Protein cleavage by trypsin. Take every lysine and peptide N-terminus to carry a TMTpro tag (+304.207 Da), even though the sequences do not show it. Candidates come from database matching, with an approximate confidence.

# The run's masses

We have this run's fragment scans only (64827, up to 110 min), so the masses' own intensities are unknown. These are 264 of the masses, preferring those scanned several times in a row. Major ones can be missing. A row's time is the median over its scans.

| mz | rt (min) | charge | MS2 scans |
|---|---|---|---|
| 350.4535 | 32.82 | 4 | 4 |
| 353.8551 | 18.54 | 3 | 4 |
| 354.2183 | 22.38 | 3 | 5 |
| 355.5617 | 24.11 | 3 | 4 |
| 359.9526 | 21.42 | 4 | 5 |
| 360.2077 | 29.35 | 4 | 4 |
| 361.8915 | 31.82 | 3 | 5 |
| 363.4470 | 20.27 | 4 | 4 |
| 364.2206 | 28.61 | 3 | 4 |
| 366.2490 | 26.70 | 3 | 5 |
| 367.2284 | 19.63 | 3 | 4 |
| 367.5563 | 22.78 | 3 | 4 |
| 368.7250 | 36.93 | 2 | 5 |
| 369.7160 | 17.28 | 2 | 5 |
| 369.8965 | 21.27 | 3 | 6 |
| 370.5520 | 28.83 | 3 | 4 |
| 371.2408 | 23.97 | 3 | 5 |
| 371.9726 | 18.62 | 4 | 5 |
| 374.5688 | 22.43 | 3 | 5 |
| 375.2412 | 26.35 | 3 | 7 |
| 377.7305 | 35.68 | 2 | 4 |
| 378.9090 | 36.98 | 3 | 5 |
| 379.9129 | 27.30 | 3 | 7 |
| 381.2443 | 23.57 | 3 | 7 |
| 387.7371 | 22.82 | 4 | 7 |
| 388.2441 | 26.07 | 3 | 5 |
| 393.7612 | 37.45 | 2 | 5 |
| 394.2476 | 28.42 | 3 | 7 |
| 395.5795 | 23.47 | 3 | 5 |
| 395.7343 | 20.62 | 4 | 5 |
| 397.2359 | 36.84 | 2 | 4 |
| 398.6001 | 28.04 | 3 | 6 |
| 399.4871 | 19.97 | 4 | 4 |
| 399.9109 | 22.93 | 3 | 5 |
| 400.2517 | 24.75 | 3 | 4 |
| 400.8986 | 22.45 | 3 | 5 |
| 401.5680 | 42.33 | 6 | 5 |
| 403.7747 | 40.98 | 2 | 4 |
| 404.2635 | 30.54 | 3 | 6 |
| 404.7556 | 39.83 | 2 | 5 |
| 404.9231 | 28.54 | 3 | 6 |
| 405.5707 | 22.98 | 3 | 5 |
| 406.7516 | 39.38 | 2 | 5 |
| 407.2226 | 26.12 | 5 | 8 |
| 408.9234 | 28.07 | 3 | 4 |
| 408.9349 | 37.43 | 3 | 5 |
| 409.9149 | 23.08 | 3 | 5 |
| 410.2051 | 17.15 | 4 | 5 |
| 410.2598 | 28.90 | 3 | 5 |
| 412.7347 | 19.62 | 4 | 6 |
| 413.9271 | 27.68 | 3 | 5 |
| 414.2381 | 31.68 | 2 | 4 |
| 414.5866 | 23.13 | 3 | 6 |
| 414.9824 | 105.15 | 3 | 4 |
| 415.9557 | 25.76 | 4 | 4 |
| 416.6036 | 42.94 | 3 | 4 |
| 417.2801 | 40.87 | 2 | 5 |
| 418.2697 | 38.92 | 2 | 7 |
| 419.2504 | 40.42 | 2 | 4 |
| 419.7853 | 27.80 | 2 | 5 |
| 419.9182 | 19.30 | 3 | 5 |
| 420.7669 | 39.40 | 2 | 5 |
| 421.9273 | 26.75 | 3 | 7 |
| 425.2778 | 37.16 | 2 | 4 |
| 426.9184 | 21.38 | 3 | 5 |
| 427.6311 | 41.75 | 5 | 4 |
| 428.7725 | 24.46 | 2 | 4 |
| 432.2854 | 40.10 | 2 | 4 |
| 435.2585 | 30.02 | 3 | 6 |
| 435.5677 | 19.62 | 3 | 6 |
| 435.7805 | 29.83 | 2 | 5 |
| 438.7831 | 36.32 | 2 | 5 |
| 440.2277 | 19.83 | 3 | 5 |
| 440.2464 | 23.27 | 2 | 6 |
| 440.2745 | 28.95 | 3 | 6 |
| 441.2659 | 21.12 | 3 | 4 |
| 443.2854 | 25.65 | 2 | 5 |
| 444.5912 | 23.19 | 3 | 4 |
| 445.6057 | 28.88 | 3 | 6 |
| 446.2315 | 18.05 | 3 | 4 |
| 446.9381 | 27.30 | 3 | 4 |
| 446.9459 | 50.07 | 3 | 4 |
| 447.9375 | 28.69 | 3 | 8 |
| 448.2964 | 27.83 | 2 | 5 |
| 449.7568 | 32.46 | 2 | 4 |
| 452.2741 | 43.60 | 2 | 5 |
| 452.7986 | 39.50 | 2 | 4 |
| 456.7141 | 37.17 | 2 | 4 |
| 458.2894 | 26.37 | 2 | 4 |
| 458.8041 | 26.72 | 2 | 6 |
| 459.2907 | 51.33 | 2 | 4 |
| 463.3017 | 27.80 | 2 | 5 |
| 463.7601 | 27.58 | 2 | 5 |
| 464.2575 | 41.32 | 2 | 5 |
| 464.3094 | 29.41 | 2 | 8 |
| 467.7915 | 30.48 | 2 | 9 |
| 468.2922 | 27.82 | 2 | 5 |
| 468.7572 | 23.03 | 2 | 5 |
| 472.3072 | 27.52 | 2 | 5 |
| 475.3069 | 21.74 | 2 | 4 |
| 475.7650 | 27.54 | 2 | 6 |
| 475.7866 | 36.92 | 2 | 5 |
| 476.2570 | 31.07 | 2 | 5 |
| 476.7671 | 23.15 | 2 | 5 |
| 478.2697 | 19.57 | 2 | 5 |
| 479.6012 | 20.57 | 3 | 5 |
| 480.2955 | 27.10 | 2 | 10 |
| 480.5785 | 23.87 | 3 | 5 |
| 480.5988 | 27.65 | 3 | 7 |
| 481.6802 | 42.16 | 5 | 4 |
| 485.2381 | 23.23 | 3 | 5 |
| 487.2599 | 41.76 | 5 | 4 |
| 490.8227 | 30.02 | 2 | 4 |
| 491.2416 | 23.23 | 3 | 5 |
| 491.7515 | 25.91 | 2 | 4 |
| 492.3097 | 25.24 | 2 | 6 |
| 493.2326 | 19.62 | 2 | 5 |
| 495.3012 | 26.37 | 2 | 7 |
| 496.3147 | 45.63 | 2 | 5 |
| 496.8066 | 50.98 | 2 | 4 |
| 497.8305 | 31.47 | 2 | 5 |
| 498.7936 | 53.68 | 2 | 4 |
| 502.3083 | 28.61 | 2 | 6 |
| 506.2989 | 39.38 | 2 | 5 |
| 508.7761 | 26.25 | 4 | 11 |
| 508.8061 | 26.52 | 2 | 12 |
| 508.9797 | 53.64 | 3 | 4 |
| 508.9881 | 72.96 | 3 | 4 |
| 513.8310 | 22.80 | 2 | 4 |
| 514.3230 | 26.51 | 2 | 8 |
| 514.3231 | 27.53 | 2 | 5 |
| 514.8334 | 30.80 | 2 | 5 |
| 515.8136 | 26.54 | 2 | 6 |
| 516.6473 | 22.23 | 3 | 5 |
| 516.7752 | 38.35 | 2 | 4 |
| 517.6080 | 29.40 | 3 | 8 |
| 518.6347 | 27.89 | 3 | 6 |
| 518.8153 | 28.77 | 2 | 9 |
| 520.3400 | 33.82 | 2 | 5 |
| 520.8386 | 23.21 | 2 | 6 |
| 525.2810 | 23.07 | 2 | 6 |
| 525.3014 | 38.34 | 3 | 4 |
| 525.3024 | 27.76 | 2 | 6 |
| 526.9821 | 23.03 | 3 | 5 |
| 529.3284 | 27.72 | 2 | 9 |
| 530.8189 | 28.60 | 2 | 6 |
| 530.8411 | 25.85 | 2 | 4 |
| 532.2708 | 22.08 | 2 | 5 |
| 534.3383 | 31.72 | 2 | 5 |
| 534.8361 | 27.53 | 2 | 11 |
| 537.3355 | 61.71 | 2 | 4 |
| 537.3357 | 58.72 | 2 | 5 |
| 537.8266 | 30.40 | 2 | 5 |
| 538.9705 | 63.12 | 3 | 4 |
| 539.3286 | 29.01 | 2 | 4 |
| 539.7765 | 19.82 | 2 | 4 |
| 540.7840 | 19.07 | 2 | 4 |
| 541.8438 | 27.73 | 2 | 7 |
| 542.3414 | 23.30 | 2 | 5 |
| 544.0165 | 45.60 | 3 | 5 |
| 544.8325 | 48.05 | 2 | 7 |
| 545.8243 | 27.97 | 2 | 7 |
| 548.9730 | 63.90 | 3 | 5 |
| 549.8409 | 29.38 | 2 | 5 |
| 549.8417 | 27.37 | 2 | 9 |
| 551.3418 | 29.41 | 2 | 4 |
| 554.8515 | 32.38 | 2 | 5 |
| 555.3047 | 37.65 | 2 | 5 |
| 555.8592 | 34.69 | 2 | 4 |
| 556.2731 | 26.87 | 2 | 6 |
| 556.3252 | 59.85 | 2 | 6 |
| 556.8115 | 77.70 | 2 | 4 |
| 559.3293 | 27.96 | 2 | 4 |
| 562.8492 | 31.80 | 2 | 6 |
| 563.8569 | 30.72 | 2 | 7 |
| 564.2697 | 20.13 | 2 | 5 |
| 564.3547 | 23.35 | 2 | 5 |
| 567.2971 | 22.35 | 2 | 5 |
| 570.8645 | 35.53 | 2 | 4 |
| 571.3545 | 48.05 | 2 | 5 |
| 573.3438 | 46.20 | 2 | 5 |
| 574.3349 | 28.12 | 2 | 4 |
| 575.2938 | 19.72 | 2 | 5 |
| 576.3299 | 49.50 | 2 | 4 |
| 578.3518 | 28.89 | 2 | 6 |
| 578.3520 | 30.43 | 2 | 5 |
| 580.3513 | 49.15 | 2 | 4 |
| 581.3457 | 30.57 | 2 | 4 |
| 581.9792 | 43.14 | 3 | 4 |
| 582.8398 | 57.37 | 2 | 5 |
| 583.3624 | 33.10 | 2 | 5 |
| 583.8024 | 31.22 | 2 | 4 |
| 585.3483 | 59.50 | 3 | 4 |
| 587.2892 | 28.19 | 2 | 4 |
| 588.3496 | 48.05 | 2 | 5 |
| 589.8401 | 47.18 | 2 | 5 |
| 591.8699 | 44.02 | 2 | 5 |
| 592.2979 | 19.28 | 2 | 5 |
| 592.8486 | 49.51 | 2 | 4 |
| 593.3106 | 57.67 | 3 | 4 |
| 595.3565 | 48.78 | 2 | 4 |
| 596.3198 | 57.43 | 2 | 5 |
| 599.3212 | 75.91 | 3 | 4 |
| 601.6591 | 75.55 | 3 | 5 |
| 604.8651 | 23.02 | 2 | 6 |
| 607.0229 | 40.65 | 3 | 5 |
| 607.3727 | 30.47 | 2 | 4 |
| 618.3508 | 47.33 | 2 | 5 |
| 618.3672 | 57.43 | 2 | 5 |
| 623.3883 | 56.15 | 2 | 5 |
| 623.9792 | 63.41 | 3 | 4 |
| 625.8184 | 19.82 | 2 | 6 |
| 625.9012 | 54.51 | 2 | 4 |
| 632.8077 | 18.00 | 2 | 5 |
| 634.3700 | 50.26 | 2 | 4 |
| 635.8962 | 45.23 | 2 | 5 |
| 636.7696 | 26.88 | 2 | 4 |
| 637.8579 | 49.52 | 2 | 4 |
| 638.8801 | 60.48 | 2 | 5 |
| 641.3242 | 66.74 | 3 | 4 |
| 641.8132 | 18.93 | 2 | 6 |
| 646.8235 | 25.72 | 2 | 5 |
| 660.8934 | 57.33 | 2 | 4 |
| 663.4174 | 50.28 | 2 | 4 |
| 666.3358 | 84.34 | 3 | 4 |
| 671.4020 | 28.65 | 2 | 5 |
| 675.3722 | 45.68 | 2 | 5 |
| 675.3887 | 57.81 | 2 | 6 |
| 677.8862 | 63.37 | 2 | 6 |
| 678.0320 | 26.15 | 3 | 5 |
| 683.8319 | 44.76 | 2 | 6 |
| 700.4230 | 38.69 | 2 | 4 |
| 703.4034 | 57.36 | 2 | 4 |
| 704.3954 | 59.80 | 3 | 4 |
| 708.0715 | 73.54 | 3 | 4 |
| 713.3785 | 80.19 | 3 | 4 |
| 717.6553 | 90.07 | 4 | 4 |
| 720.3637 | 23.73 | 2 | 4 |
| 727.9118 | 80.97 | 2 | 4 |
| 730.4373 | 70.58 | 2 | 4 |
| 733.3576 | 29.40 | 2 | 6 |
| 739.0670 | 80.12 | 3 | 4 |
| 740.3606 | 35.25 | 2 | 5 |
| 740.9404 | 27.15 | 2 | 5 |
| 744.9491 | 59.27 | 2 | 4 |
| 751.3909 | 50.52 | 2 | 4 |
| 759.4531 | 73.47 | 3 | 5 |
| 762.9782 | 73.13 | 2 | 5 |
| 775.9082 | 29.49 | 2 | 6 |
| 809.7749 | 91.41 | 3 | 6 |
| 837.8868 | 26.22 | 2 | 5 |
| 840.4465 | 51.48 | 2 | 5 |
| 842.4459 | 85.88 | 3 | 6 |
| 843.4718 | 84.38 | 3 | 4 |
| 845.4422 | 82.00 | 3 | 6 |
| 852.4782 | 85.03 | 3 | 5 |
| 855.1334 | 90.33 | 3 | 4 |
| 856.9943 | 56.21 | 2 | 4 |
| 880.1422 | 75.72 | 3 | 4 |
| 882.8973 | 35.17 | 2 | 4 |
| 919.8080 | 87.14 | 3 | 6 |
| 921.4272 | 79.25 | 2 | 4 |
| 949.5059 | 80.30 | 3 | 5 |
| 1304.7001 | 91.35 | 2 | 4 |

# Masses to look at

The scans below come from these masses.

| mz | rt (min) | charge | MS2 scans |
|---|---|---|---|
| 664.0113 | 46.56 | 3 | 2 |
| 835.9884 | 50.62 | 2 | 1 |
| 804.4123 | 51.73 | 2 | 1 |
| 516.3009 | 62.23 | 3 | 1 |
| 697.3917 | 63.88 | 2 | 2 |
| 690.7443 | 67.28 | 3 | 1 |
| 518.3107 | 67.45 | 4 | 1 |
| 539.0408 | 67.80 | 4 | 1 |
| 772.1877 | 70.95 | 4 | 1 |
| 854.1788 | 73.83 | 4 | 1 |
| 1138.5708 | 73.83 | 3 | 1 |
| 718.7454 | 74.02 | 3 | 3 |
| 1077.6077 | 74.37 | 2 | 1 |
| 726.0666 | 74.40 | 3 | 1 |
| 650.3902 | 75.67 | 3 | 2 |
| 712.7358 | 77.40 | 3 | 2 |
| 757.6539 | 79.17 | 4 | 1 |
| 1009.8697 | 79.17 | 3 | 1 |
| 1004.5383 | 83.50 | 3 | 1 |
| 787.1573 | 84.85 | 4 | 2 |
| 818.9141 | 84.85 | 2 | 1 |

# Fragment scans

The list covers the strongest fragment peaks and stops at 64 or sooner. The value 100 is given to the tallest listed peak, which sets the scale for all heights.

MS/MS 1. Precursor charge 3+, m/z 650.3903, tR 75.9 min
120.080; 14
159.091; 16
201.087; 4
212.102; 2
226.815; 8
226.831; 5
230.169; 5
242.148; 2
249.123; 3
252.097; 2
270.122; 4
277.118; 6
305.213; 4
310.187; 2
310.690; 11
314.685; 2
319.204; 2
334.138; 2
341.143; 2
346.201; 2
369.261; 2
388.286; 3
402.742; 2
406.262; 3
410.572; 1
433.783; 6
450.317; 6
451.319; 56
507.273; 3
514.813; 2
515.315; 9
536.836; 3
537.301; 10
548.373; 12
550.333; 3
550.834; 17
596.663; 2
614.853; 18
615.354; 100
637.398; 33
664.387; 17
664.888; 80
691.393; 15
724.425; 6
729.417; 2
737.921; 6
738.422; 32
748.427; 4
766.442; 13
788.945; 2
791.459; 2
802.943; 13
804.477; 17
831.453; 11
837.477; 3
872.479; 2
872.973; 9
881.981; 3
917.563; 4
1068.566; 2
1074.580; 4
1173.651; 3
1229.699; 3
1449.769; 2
Annotated peaks: {"451.319": "y1", "804.477": "b5", "691.393": "b4", "548.373": "y2", "305.213": "tag ion", "917.563": "b6", "507.273": "b2", "791.459": "y4"}
Peptide candidates: {"SDIALIQIQ[+0.9840]NPK": "55%", "SDIALIQIQN[+0.9840]PK": "45%"}

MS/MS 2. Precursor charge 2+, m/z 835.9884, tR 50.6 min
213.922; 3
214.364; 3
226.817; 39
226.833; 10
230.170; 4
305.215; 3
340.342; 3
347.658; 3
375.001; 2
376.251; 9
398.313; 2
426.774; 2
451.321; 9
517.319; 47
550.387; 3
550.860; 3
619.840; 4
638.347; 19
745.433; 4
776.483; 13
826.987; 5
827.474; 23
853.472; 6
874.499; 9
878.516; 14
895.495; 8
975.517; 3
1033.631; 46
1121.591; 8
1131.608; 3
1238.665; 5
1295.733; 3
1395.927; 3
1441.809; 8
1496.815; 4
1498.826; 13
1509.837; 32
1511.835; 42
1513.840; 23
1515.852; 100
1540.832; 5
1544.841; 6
Annotated peaks: {"517.319": "y6^2+", "1033.631": "y6", "827.474": "precursor-NH3^2+", "638.347": "b3", "776.483": "y4", "376.251": "b1", "451.321": "y1", "895.495": "b5", "1121.591": "b7", "826.987": "precursor-H2O^2+", "1295.733": "y8", "305.215": "tag ion", "550.387": "y2", "975.517": "b6-NH3"}
Peptide candidates: {"AFDTRPEVK": "98%"}

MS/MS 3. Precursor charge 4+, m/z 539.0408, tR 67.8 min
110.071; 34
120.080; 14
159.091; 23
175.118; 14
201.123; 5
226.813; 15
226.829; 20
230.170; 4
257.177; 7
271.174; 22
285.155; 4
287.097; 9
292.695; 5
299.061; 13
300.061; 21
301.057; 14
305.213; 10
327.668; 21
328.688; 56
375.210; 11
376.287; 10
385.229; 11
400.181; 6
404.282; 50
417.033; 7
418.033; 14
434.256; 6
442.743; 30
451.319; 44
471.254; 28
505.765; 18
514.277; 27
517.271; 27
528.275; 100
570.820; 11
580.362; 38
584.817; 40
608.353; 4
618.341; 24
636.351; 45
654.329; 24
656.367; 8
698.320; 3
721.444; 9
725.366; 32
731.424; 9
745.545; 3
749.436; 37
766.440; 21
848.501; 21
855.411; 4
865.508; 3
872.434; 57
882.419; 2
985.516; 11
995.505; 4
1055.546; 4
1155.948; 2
Annotated peaks: {"528.275": "b7^2+", "872.434": "y7", "328.688": "b3^2+", "404.282": "b1", "584.817": "b8^2+", "110.071": "imm(H)", "725.366": "y6", "442.743": "b5^2+", "471.254": "b6^2+", "517.271": "y4", "654.329": "y5", "271.174": "b2^2+", "327.668": "y5^2+", "120.080": "imm(F)", "175.118": "y1", "985.516": "y8", "385.229": "b4^2+", "305.213": "tag ion", "376.287": "a1", "287.097": "int. DGN", "656.367": "b3", "400.181": "int. LDGN", "285.155": "int. GNL", "1055.546": "b7", "855.411": "y7-NH3"}
Peptide candidates: {"VHDLDGNLIFAHNLDR": "99%"}
Probable second peptide in the scan: ETTIVWEK/3 at m/z 538.65, with y1 451.319, y2 580.362, b3 636.351, b4 749.436, y3 766.440, b5 848.501, y4 865.508

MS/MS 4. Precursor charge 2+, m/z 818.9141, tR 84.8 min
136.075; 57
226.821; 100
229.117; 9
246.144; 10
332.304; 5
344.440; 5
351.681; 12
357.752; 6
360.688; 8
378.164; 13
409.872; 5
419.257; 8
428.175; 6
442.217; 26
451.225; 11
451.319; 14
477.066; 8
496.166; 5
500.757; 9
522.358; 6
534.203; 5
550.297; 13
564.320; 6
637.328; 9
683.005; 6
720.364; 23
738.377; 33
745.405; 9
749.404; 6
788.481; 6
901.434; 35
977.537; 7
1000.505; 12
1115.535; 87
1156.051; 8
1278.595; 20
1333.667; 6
Annotated peaks: {"1115.535": "b7", "136.075": "imm(Y)", "901.434": "b5", "738.377": "b4", "720.364": "b4-H2O", "1278.595": "b8", "378.164": "int. YVD", "550.297": "b2", "1000.505": "b6", "246.144": "y2", "229.117": "y2-NH3", "637.328": "b3", "419.257": "b1"}
Peptide candidates: {"NMSTYVDYIIN": "99%"}

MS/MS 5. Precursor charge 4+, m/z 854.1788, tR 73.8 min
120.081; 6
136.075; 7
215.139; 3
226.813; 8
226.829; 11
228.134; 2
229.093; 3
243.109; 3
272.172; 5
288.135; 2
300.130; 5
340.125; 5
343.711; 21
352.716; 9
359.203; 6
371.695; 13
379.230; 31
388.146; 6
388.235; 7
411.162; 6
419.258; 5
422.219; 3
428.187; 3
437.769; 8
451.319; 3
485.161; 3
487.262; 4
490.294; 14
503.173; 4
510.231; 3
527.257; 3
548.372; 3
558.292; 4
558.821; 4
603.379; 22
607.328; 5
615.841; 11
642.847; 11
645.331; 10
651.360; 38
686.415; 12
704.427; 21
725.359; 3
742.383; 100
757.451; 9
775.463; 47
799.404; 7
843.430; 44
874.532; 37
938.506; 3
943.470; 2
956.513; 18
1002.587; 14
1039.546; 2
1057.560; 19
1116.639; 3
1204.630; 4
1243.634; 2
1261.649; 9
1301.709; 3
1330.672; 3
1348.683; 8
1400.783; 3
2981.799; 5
Annotated peaks: {"742.383": "y7", "775.463": "b5", "843.430": "y8", "874.532": "b6", "603.379": "b3", "704.427": "b4", "1057.560": "y10", "956.513": "y9", "490.294": "b2", "1002.587": "b7", "371.695": "y7^2+", "686.415": "b4-H2O", "645.331": "y6", "1261.649": "y12", "757.451": "b5-H2O", "1348.683": "y13", "136.075": "imm(Y)", "120.081": "imm(F)", "388.146": "int. DSGQ", "359.203": "y3", "300.130": "int. NNA", "272.172": "y2", "419.258": "b1", "558.292": "y5", "1204.630": "y11", "487.262": "y4", "243.109": "int. QN", "1301.709": "b10", "725.359": "y7-NH3", "422.219": "y8^2+", "428.187": "int. QNNA", "1400.783": "b11", "938.506": "y9-H2O", "1330.672": "y13-H2O", "215.139": "int. LT", "1116.639": "b8", "229.093": "int. NN", "1039.546": "y10-H2O", "228.134": "int. VQ", "1243.634": "y12-H2O"}
Peptide candidates: {"NALTAVQNNAVDSGQDYSGFTLTPSAQSPR": "99%"}

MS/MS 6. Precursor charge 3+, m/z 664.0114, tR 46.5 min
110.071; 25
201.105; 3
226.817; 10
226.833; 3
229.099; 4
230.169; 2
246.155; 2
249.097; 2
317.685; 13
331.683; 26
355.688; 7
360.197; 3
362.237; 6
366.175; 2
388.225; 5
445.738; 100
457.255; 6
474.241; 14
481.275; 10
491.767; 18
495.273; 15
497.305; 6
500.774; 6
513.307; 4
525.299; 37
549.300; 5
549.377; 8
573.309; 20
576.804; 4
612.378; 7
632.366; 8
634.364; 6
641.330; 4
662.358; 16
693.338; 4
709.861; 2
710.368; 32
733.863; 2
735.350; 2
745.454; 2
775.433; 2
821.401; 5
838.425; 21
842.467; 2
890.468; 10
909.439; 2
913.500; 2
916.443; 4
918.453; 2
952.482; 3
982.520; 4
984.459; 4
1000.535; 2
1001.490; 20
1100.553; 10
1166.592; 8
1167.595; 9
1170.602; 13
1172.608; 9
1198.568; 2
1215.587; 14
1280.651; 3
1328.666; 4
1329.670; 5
Annotated peaks: {"445.738": "b5^2+", "525.299": "b2", "710.368": "y6", "331.683": "b3^2+", "110.071": "imm(H)", "838.425": "y7", "573.309": "y5", "1001.490": "y8", "662.358": "b3", "495.273": "b6^2+", "474.241": "y4", "1215.587": "y10", "890.468": "b5", "1100.553": "y9", "355.688": "y6^2+", "497.305": "a2", "362.237": "b1", "634.364": "a3", "1329.670": "y11 iso1", "821.401": "y7-NH3", "388.225": "b4^2+", "1328.666": "y11", "576.804": "b7^2+", "693.338": "y6-NH3", "984.459": "y8-NH3", "360.197": "y3", "1280.651": "b8", "366.175": "int. HLD", "1198.568": "y10-NH3", "775.433": "b4", "246.155": "y2"}
Peptide candidates: {"GYHLDVYQHVNNAR": "99%"}

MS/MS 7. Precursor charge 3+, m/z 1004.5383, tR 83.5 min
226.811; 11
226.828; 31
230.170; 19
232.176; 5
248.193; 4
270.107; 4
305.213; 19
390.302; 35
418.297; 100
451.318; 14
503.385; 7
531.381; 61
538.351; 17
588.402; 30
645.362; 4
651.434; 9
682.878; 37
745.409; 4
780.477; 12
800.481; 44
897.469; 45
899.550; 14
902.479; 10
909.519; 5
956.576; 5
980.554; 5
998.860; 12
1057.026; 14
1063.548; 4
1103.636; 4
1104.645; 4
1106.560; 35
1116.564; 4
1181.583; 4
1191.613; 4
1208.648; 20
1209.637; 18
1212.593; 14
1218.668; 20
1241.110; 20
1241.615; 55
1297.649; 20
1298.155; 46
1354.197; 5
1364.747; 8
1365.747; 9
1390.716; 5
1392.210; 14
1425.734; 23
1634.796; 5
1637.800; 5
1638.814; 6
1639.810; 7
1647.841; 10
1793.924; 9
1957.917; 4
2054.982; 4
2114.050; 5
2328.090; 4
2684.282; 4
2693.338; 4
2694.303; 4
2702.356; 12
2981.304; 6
Annotated peaks: {"418.297": "b1", "531.381": "b2", "1241.615": "y20^2+ iso1", "1298.155": "y21^2+ iso1", "897.469": "y13^2+", "800.481": "b5", "682.878": "y9^2+", "390.302": "a1", "1106.560": "y17^2+", "588.402": "b3", "1297.649": "y21^2+", "1208.648": "y8", "1241.110": "y20^2+", "1218.668": "b9", "305.213": "tag ion", "538.351": "y2", "451.318": "y1", "899.550": "b6", "1057.026": "y16^2+", "1212.593": "y19^2+", "780.477": "y4", "998.860": "precursor-NH3^3+", "1647.841": "b13", "902.479": "b14^2+", "651.434": "y3", "1793.924": "y13", "1365.747": "y9 iso1", "1364.747": "y9", "503.385": "a2", "909.519": "y5", "980.554": "y6", "956.576": "b7", "1104.645": "b8 iso1", "1116.564": "b18^2+", "1103.636": "b8", "270.107": "int. GPD", "1191.613": "y8-NH3"}
Peptide candidates: {"LLGPDVGFDSINDRPMAEELSK": "99%"}

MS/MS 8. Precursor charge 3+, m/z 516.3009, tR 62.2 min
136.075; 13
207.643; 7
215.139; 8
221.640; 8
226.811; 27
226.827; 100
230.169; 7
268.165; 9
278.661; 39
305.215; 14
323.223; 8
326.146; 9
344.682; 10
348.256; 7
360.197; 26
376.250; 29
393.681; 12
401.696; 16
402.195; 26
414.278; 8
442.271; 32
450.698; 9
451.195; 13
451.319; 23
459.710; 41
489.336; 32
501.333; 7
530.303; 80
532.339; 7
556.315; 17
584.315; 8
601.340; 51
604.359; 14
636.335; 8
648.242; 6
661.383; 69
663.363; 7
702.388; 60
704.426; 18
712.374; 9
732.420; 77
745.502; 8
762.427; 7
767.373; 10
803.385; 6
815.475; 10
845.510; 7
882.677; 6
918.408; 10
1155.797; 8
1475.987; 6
Annotated peaks: {"530.303": "y5", "732.420": "b5", "661.383": "b4", "702.388": "y7", "601.340": "y6", "489.336": "b2", "376.250": "b1", "360.197": "y3", "704.426": "a5", "604.359": "b3", "305.215": "tag ion", "815.475": "y8", "584.315": "y6-NH3", "215.139": "int. LT", "845.510": "b6", "348.256": "a1"}
Peptide candidates: {"AIN[+0.9840]GALTAGLGQR": "99%"}

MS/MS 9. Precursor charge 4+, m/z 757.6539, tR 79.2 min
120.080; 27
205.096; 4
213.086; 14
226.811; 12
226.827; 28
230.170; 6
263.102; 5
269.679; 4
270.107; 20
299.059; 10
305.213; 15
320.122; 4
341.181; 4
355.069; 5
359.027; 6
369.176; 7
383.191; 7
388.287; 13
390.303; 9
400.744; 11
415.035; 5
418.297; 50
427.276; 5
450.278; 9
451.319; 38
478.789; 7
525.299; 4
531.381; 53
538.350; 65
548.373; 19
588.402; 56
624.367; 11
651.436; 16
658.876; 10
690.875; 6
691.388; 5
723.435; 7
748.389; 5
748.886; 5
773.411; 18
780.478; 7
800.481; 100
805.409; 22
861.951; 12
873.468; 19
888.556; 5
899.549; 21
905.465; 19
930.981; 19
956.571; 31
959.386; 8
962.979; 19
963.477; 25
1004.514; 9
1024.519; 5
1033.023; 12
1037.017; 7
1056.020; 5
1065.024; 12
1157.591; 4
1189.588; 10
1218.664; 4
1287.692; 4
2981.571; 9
Compared with scan 7, the neutral mass is about 15.99 Da heavier. Recurring here: scan 7's b5, b6, b7, b9, y1, y2, y3 and y4. Shifted by that mass, divided by the ion's charge: that scan's y9^2+ to 690.875, y13^2+ to 905.465, y16^2+ to 1065.024.
Annotated peaks: {"800.481": "b5", "538.350": "y2", "588.402": "b3", "531.381": "b2", "418.297": "b1", "451.319": "y1", "956.571": "b7", "120.080": "imm(F)", "963.477": "y14^2+ iso1", "805.409": "y11^2+", "899.549": "b6", "270.107": "int. GPD", "905.465": "y13^2+", "873.468": "y13-CH4SO^2+", "962.979": "y14^2+", "930.981": "y14-CH4SO^2+", "773.411": "y11-CH4SO^2+", "651.436": "y3", "305.213": "tag ion", "213.086": "int. PD", "861.951": "y12^2+", "1065.024": "y16^2+", "1033.023": "y16-CH4SO^2+", "658.876": "y9-CH4SO^2+", "390.303": "a1", "780.478": "y4", "369.176": "int. GPDV", "383.191": "int. LGPD", "690.875": "y9^2+", "748.886": "y10^2+ iso1", "263.102": "int. FD", "748.389": "y10^2+", "1024.519": "b16^2+", "1056.020": "y16-H2O^2+", "205.096": "int. GF", "1218.664": "b9", "1287.692": "b10-H2O", "269.679": "y2^2+", "320.122": "int. GFD"}
Peptide candidates: {"LLGPDVGFDSINDRPM[+15.9949]AEELSK": "99%"}

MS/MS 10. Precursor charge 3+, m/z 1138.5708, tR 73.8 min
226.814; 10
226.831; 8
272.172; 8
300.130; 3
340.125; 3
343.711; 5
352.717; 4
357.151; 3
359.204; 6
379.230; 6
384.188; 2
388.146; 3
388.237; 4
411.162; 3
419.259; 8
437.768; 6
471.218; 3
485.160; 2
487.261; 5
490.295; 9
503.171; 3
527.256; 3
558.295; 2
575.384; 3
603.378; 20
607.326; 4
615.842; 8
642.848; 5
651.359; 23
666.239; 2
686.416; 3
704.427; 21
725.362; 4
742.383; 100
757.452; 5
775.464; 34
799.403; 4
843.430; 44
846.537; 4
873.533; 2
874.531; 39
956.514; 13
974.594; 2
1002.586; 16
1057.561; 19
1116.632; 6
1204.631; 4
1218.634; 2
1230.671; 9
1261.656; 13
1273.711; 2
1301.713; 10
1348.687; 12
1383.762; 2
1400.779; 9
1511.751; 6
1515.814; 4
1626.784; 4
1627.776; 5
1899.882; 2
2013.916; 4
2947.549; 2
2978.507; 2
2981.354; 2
The same neutral mass as scan 5, at another charge and at about the same time. The peaks in common include that scan's y5, y7, y8, y9, y10, y11, y12 and y13.
Annotated peaks: {"742.383": "y7", "843.430": "y8", "874.531": "b6", "775.464": "b5", "704.427": "b4", "603.378": "b3", "1057.561": "y10", "1002.586": "b7", "1261.656": "y12", "956.514": "y9", "1348.687": "y13", "1301.713": "b10", "1230.671": "b9", "490.295": "b2", "1400.779": "b11", "419.259": "b1", "272.172": "y2", "1116.632": "b8", "359.204": "y3", "1511.751": "y14", "487.261": "y4", "1627.776": "y15 iso1", "757.452": "b5-H2O", "846.537": "a6", "1626.784": "y15", "1515.814": "b12", "2013.916": "y19", "725.362": "y7-NH3", "1204.631": "y11", "686.416": "b4-H2O", "388.146": "int. DSGQ", "300.130": "int. NNA", "357.151": "int. QNN", "471.218": "int. PSAQS", "575.384": "a3", "1383.762": "b11-NH3", "974.594": "a7", "558.295": "y5", "384.188": "int. PSAQ", "1273.711": "a10"}
Peptide candidates: {"NALTAVQNNAVDSGQDYSGFTLTPSAQSPR": "99%"}

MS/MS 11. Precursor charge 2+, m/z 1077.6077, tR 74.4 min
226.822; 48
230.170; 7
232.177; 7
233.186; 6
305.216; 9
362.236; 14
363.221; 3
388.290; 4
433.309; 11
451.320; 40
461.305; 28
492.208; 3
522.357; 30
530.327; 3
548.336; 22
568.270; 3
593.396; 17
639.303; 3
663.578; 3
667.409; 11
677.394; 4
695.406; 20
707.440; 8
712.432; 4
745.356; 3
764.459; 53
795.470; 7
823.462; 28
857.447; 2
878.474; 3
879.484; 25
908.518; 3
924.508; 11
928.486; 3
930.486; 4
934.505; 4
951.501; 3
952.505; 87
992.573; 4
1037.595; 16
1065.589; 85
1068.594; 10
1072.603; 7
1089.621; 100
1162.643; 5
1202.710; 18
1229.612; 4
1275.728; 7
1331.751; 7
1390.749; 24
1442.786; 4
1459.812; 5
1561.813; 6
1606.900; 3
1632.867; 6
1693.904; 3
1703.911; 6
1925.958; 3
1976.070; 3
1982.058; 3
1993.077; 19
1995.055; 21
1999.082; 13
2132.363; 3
Annotated peaks: {"1089.621": "y8", "952.505": "b6", "1065.589": "b7", "764.459": "y5", "451.320": "y1", "522.357": "y2", "461.305": "b2", "823.462": "b5", "879.484": "y6", "1390.749": "b10", "548.336": "b3", "695.406": "b4", "1202.710": "y9", "593.396": "y3", "1037.595": "a7", "362.236": "b1", "924.508": "a6", "433.309": "a2", "667.409": "a4", "1068.594": "precursor-H2O^2+", "305.216": "tag ion", "707.440": "y4", "1275.728": "b9", "1331.751": "y10", "1072.603": "y8-NH3", "795.470": "a5", "1703.911": "b14", "1561.813": "b12", "1632.867": "b13", "1459.812": "y11", "1162.643": "b8", "677.394": "b4-H2O", "934.505": "b6-H2O", "992.573": "y7", "1442.786": "y11-NH3", "1693.904": "y13", "492.208": "int. SFQE", "568.270": "int. PIDGNA", "530.327": "b3-H2O"}
Peptide candidates: {"GVSFQELPIDGNAAK": "99%"}

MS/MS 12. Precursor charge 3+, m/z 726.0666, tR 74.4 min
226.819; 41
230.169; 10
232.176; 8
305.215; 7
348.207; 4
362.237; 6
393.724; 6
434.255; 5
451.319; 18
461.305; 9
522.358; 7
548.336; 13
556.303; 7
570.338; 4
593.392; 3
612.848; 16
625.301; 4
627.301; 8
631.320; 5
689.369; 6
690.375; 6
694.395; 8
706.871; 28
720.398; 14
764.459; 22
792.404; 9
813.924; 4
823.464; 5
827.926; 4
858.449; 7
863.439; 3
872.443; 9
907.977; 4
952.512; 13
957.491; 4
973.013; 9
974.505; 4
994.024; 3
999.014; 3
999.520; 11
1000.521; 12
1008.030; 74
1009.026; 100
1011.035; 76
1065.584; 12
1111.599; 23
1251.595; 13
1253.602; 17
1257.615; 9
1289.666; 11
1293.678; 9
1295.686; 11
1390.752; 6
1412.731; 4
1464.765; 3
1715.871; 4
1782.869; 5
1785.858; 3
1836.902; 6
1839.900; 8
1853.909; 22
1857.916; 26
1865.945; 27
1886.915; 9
Relative to scan 11, this peptide measures about 21.98 Da heavier. Shared peaks include scan 11's b3, b5, b6, b7, y1, y2, y3 and y5. Shifted by that mass: scan 11's b10 to 1412.731, y8 to 1111.599, y13 to 1715.871.
Annotated peaks: {"1111.599": "y8", "764.459": "y5", "451.319": "y1", "612.848": "y9^2+", "720.398": "precursor-NH3^3+", "548.336": "b3", "952.512": "b6", "1065.584": "b7", "461.305": "b2", "858.449": "y13^2+", "305.215": "tag ion", "556.303": "y8^2+", "522.358": "y2", "362.237": "b1", "823.464": "b5", "1412.731": "b10", "907.977": "y14^2+", "1715.871": "y13", "1464.765": "y11-NH3", "593.392": "y3"}
Peptide candidates: {"GVSFQELPIDGNAAK with a sodium ion in place of a proton (+21.982 Da); the site is not settled": "90%"}

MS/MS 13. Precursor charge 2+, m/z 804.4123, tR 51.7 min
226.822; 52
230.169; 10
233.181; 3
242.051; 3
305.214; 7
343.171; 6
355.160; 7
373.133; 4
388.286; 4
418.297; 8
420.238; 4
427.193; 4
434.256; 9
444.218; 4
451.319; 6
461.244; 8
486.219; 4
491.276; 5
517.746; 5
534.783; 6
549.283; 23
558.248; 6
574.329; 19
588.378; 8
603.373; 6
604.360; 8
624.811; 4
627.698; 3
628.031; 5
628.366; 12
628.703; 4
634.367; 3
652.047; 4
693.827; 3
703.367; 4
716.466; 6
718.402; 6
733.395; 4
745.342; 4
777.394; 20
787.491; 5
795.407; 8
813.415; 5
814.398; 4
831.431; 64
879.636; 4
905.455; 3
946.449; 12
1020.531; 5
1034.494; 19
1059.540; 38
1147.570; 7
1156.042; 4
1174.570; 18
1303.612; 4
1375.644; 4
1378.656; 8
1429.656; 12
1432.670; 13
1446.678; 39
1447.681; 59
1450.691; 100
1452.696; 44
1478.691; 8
Annotated peaks: {"831.431": "y7", "1059.540": "y9", "549.283": "b2", "777.394": "b4", "1034.494": "b6", "574.329": "y5", "1174.570": "y10", "946.449": "y8", "434.256": "b1", "795.407": "precursor-H2O^2+", "461.244": "y4", "1147.570": "b7", "305.214": "tag ion", "343.171": "y3-NH3", "813.415": "y7-H2O", "373.133": "int. DQE", "444.218": "y4-NH3", "486.219": "int. IDQE", "814.398": "y7-NH3", "703.367": "y6", "905.455": "b5", "634.367": "a3"}
Peptide candidates: {"EDIDQEITNAR": "99%"}

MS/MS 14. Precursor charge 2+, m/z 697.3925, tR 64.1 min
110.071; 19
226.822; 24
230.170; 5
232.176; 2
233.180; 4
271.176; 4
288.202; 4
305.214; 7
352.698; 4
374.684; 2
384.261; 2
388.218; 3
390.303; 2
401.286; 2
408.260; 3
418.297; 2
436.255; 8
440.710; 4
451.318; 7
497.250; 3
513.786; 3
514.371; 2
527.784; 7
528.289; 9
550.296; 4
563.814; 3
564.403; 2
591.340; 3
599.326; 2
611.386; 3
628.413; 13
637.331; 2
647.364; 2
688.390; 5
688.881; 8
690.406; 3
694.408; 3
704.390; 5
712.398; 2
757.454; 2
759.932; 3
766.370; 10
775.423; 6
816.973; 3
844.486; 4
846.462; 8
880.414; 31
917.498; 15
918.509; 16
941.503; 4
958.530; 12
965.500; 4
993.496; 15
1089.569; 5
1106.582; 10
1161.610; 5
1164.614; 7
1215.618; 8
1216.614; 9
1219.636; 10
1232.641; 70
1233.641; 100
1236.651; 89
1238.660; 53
Annotated peaks: {"880.414": "b5", "993.496": "b6", "628.413": "y5", "958.530": "y8", "766.370": "b4", "1106.582": "b7", "688.881": "precursor-NH3^2+", "436.255": "b1", "305.214": "tag ion", "688.390": "precursor-H2O^2+", "271.176": "y2-NH3", "965.500": "a6", "288.202": "y2", "941.503": "y8-NH3", "611.386": "y5-NH3", "408.260": "a1", "384.261": "y3-NH3", "401.286": "y3", "514.371": "y4"}
Peptide candidates: {"MSQDNIIIR": "55%", "MSQNDIIIR": "15%"}

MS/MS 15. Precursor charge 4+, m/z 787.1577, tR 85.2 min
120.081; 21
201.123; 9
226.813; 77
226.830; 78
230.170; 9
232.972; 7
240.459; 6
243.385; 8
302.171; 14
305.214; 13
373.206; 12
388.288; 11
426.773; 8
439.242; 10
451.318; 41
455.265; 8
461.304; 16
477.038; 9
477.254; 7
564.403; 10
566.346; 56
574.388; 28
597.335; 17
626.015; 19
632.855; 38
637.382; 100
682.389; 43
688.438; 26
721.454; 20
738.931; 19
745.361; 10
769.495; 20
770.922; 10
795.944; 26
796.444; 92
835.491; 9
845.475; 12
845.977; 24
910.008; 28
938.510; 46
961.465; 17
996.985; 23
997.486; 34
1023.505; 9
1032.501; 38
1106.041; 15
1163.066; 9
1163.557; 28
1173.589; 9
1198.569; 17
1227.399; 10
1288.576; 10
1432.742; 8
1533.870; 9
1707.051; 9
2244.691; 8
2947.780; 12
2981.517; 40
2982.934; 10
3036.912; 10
Annotated peaks: {"637.382": "y3", "566.346": "y2", "451.318": "y1", "1032.501": "b17^2+", "997.486": "b16^2+ iso1", "574.388": "b3", "996.985": "b16^2+", "120.081": "imm(F)", "721.454": "b4", "1198.569": "b20^2+", "961.465": "b15^2+", "461.304": "b2", "1106.041": "b18^2+", "305.214": "tag ion", "1023.505": "b17-H2O^2+", "835.491": "b5", "1163.066": "b19^2+"}
Peptide candidates: {"GVLFNSGEFN[+0.9840]GLDHEAAFNAIADK": "85%"}

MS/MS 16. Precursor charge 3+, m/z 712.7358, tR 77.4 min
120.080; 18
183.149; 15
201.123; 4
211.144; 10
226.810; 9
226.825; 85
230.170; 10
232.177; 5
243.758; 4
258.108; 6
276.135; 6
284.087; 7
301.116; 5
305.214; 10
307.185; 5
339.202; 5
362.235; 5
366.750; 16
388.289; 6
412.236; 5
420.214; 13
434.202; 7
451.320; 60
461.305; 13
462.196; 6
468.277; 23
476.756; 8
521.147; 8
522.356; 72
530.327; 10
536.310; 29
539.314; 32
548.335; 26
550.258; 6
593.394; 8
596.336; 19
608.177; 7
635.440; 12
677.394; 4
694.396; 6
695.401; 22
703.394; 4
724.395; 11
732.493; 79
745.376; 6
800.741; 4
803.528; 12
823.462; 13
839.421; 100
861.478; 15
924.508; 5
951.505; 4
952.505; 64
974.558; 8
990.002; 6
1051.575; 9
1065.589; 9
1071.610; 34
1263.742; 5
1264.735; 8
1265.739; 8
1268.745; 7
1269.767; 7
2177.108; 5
Relative to scan 11, the neutral mass is about 18.02 Da lighter. Shared peaks include that scan's b3, b4, b5, b6, b7, y1, y2 and y3. Moved by the same mass: scan 11's y6 to 861.478, y7 to 974.558, y8 to 1071.610.
Annotated peaks: {"522.356": "y2", "952.505": "b6", "451.320": "y1", "1071.610": "y8", "536.310": "y8^2+", "548.335": "b3", "695.401": "b4", "120.080": "imm(F)", "861.478": "y6", "823.462": "b5", "461.305": "b2", "530.327": "b3-H2O", "305.214": "tag ion", "1065.589": "b7", "974.558": "y7", "593.394": "y3", "550.258": "int. PID[-18.0106]GNA", "924.508": "a6", "362.235": "b1", "677.394": "b4-H2O"}
Peptide candidates: {"GVSFQELPID[-18.0106]GNAAK": "85%"}

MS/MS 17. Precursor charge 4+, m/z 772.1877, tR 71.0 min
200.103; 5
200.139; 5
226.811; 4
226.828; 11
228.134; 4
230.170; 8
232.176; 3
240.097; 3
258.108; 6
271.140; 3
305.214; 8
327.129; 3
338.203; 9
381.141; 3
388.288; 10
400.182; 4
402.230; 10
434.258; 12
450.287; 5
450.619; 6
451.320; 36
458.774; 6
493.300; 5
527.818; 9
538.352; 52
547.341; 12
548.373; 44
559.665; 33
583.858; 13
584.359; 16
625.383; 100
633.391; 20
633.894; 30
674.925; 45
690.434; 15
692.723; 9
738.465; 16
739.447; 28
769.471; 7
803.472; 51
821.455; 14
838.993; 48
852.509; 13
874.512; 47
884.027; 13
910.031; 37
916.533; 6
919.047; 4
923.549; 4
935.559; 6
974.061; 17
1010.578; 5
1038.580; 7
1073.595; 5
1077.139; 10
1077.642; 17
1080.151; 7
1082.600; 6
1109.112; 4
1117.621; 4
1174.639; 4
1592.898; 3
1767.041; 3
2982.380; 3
Annotated peaks: {"625.383": "y3", "538.352": "y2", "838.993": "b9^2+", "874.512": "b10^2+", "674.925": "b6^2+", "910.031": "b11^2+", "451.320": "y1", "739.447": "b7^2+", "974.061": "b12^2+", "738.465": "y4", "852.509": "y5", "434.258": "b1", "547.341": "b2", "305.214": "tag ion", "1038.580": "b13^2+", "258.108": "int. EQ", "916.533": "b5", "200.103": "int. QA", "200.139": "int. NL-CO", "1010.578": "y7", "923.549": "y6", "1109.112": "b15-NH3^2+", "228.134": "int. NL", "1117.621": "b15^2+", "1174.639": "b16^2+", "400.182": "int. EQAA", "240.097": "int. EQ-H2O", "271.140": "int. QAA"}
Peptide candidates: {"ELQQLKEQAAAQESANLSSK": "99%"}

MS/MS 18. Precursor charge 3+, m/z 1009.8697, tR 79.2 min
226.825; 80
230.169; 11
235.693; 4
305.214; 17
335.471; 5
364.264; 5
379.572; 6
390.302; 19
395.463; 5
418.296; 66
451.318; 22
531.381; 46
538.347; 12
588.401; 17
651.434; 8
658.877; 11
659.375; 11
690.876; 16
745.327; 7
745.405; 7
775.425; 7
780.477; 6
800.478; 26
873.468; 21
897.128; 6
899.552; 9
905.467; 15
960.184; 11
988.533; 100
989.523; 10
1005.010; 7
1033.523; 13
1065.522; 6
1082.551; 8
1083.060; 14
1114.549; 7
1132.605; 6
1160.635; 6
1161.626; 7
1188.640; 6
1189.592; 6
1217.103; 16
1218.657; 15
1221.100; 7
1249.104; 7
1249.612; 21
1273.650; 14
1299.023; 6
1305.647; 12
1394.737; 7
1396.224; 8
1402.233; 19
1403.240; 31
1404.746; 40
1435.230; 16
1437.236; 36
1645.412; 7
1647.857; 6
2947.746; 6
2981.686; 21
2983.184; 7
Same neutral mass as scan 9, in a different charge state and at about the same time. The peaks in common include scan 9's b6, b9, y1, y2, y3, y4, y9^2+ and y13^2+.
Annotated peaks: {"988.533": "precursor-CH4SO^3+", "418.296": "b1", "531.381": "b2", "800.478": "b5", "451.318": "y1", "873.468": "y13-CH4SO^2+", "390.302": "a1", "588.401": "b3", "305.214": "tag ion", "1217.103": "y20-CH4SO^2+", "690.876": "y9^2+", "1218.657": "b9", "905.467": "y13^2+", "1273.650": "y21-CH4SO^2+", "538.347": "y2", "1305.647": "y21^2+", "659.375": "y9-CH4SO^2+ iso1", "658.877": "y9-CH4SO^2+", "899.552": "b6", "651.434": "y3", "1114.549": "y17^2+", "1249.104": "y20^2+", "1160.635": "y8-CH4SO", "1647.857": "b13", "780.477": "y4"}
Peptide candidates: {"LLGPDVGFDSINDRPM[+15.9949]AEELSK": "99%"}

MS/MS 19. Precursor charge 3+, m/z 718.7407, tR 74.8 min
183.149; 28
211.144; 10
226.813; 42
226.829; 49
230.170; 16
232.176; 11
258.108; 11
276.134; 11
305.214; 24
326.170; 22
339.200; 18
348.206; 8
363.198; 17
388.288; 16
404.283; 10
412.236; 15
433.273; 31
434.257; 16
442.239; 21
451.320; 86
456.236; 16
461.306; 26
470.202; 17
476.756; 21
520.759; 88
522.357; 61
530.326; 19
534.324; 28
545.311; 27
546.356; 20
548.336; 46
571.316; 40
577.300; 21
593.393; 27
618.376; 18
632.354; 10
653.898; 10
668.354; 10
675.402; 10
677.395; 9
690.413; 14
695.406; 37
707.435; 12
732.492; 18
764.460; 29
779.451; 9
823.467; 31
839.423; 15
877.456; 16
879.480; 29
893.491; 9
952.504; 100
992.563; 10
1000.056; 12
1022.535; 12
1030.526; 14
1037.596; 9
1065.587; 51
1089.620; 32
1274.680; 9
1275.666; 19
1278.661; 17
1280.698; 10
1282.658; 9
Same neutral mass as scan 11, in a different charge state and at about the same time. Shared peaks include that scan's y1, y2, y3, y4, y5, y6, y7 and y8.
Annotated peaks: {"952.504": "b6", "451.320": "y1", "522.357": "y2", "1065.587": "b7", "548.336": "b3", "695.406": "b4", "1089.620": "y8", "823.467": "b5", "879.480": "y6", "764.460": "y5", "183.149": "int. LP-CO", "593.393": "y3", "545.311": "y8^2+", "461.306": "b2", "305.214": "tag ion", "326.170": "int. PID", "530.326": "b3-H2O", "690.413": "y4-NH3", "707.435": "y4", "258.108": "int. QE", "276.134": "int. FQ", "211.144": "int. LP", "992.563": "y7", "1037.596": "a7", "677.395": "b4-H2O"}
Peptide candidates: {"GVSFQELPIDGNAAK": "99%"}

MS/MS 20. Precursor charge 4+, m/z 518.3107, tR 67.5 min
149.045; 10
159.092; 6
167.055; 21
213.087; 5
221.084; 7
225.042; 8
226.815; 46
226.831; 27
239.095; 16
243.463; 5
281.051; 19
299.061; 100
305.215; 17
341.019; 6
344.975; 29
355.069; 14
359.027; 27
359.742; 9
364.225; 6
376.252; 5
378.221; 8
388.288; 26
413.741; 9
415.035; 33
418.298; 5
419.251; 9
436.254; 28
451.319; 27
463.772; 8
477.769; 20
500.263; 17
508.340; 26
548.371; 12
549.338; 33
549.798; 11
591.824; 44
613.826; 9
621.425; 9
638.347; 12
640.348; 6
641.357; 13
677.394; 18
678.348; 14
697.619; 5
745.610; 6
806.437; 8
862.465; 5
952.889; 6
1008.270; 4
Annotated peaks: {"591.824": "b8^2+", "451.319": "y1", "508.340": "y2", "477.769": "b6^2+", "305.215": "tag ion", "641.357": "b9^2+", "413.741": "b5^2+", "359.742": "y4^2+", "621.425": "y3", "378.221": "b4^2+", "418.298": "b1"}
Peptide candidates: {"LAHEAQLDVAPLGK": "99%"}

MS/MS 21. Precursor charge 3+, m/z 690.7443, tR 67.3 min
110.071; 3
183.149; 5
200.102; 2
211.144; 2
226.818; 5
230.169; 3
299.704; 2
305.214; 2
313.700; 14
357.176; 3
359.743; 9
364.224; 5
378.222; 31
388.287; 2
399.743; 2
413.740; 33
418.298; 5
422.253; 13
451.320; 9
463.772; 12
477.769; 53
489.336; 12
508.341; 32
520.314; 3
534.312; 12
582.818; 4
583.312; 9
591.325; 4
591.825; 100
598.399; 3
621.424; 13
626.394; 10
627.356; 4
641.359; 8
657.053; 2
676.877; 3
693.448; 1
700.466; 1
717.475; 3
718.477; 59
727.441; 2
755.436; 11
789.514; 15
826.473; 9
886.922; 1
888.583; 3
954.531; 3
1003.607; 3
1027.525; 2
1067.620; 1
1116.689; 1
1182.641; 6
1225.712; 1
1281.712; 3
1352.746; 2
The same neutral mass as scan 20, in a different charge state and at about the same time. Shared peaks include that scan's b5^2+, b6^2+, b8^2+, b9^2+, y1, y2, y3 and y4^2+.
Annotated peaks: {"591.825": "b8^2+", "718.477": "y4", "477.769": "b6^2+", "413.740": "b5^2+", "508.341": "y2", "378.222": "b4^2+", "789.514": "y5", "313.700": "b3^2+", "621.424": "y3", "489.336": "b2", "534.312": "b7^2+", "755.436": "b4", "626.394": "b3", "583.312": "b8-NH3^2+", "451.320": "y1", "826.473": "b5", "359.743": "y4^2+", "641.359": "b9^2+", "1182.641": "b8", "418.298": "b1", "183.149": "int. PL-CO", "582.818": "b8-H2O^2+", "110.071": "imm(H)", "1003.607": "y7", "598.399": "a3", "888.583": "y6", "676.877": "b10^2+", "357.176": "int. QLD", "954.531": "b6", "1281.712": "b9", "305.214": "tag ion", "211.144": "int. PL", "200.102": "int. AQ", "727.441": "a4", "1352.746": "b10", "1116.689": "y8", "1067.620": "b7", "700.466": "y4-H2O"}
Peptide candidates: {"LAHEAQLDVAPLGK": "99%"}

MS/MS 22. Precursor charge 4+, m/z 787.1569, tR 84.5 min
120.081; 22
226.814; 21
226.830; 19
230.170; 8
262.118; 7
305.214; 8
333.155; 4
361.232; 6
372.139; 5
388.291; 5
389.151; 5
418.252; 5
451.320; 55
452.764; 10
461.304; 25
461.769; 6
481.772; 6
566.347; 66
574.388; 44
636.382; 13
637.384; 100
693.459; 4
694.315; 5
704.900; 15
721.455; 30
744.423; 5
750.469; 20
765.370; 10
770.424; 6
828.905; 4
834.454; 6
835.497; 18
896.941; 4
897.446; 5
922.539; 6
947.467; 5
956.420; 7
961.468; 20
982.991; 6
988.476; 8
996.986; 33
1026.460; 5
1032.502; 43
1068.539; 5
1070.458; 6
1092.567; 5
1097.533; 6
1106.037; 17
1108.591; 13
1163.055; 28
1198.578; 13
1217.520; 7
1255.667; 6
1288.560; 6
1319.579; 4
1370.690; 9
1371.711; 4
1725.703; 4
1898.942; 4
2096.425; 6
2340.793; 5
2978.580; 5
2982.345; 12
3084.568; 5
Same precursor as scan 15. Recurring here: scan 15's b16^2+, b17^2+, b18^2+, b19^2+, b20^2+, y1, y2 and y3.
Annotated peaks: {"637.384": "y3", "566.347": "y2", "451.320": "y1", "574.388": "b3", "1032.502": "b17^2+", "996.986": "b16^2+", "721.455": "b4", "1163.055": "b19^2+", "461.304": "b2", "120.081": "imm(F)", "750.469": "y4", "961.468": "b15^2+", "835.497": "b5", "1106.037": "b18^2+", "1108.591": "b8", "1198.578": "b20^2+", "1370.690": "b10", "305.214": "tag ion", "988.476": "b16-NH3^2+", "262.118": "int. FN", "1097.533": "b18-NH3^2+", "922.539": "b6", "1255.667": "b9", "897.446": "b14^2+ iso1", "896.941": "b14^2+", "693.459": "a4", "333.155": "int. AFN"}
Peptide candidates: {"GVLFNSGEFN[+0.9840]GLDHEAAFNAIADK": "98%"}

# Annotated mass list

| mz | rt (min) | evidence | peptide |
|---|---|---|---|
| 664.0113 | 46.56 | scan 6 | GYHLDVYQHVNNAR |
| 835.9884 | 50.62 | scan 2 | AFDTRPEVK |
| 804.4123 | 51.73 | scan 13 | EDIDQEITNAR |
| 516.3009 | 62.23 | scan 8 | AIN[+0.9840]GALTAGLGQR |
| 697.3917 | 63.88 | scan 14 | MSQDNIIIR (uncertain) |
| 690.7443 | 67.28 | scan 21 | LAHEAQLDVAPLGK |
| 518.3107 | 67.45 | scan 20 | LAHEAQLDVAPLGK |
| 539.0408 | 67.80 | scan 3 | VHDLDGNLIFAHNLDR |
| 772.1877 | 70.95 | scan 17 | ELQQLKEQAAAQESANLSSK |
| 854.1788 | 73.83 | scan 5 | NALTAVQNNAVDSGQDYSGFTLTPSAQSPR |
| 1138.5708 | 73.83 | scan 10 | NALTAVQNNAVDSGQDYSGFTLTPSAQSPR |
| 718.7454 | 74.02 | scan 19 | GVSFQELPIDGNAAK |
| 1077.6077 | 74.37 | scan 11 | GVSFQELPIDGNAAK |
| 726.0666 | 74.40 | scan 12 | GVSFQELPIDGNAAK with a sodium ion in place of a proton (+21.982 Da); the site is not settled |
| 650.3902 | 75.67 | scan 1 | SDIALIQIQ[+0.9840]NPK (site uncertain) |
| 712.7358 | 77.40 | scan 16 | GVSFQELPID[-18.0106]GNAAK |
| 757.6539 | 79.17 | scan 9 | LLGPDVGFDSINDRPM[+15.9949]AEELSK |
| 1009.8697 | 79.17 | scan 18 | LLGPDVGFDSINDRPM[+15.9949]AEELSK |
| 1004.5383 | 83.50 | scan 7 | LLGPDVGFDSINDRPMAEELSK |
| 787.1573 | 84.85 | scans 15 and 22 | GVLFNSGEFN[+0.9840]GLDHEAAFNAIADK |
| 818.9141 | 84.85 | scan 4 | NMSTYVDYIIN |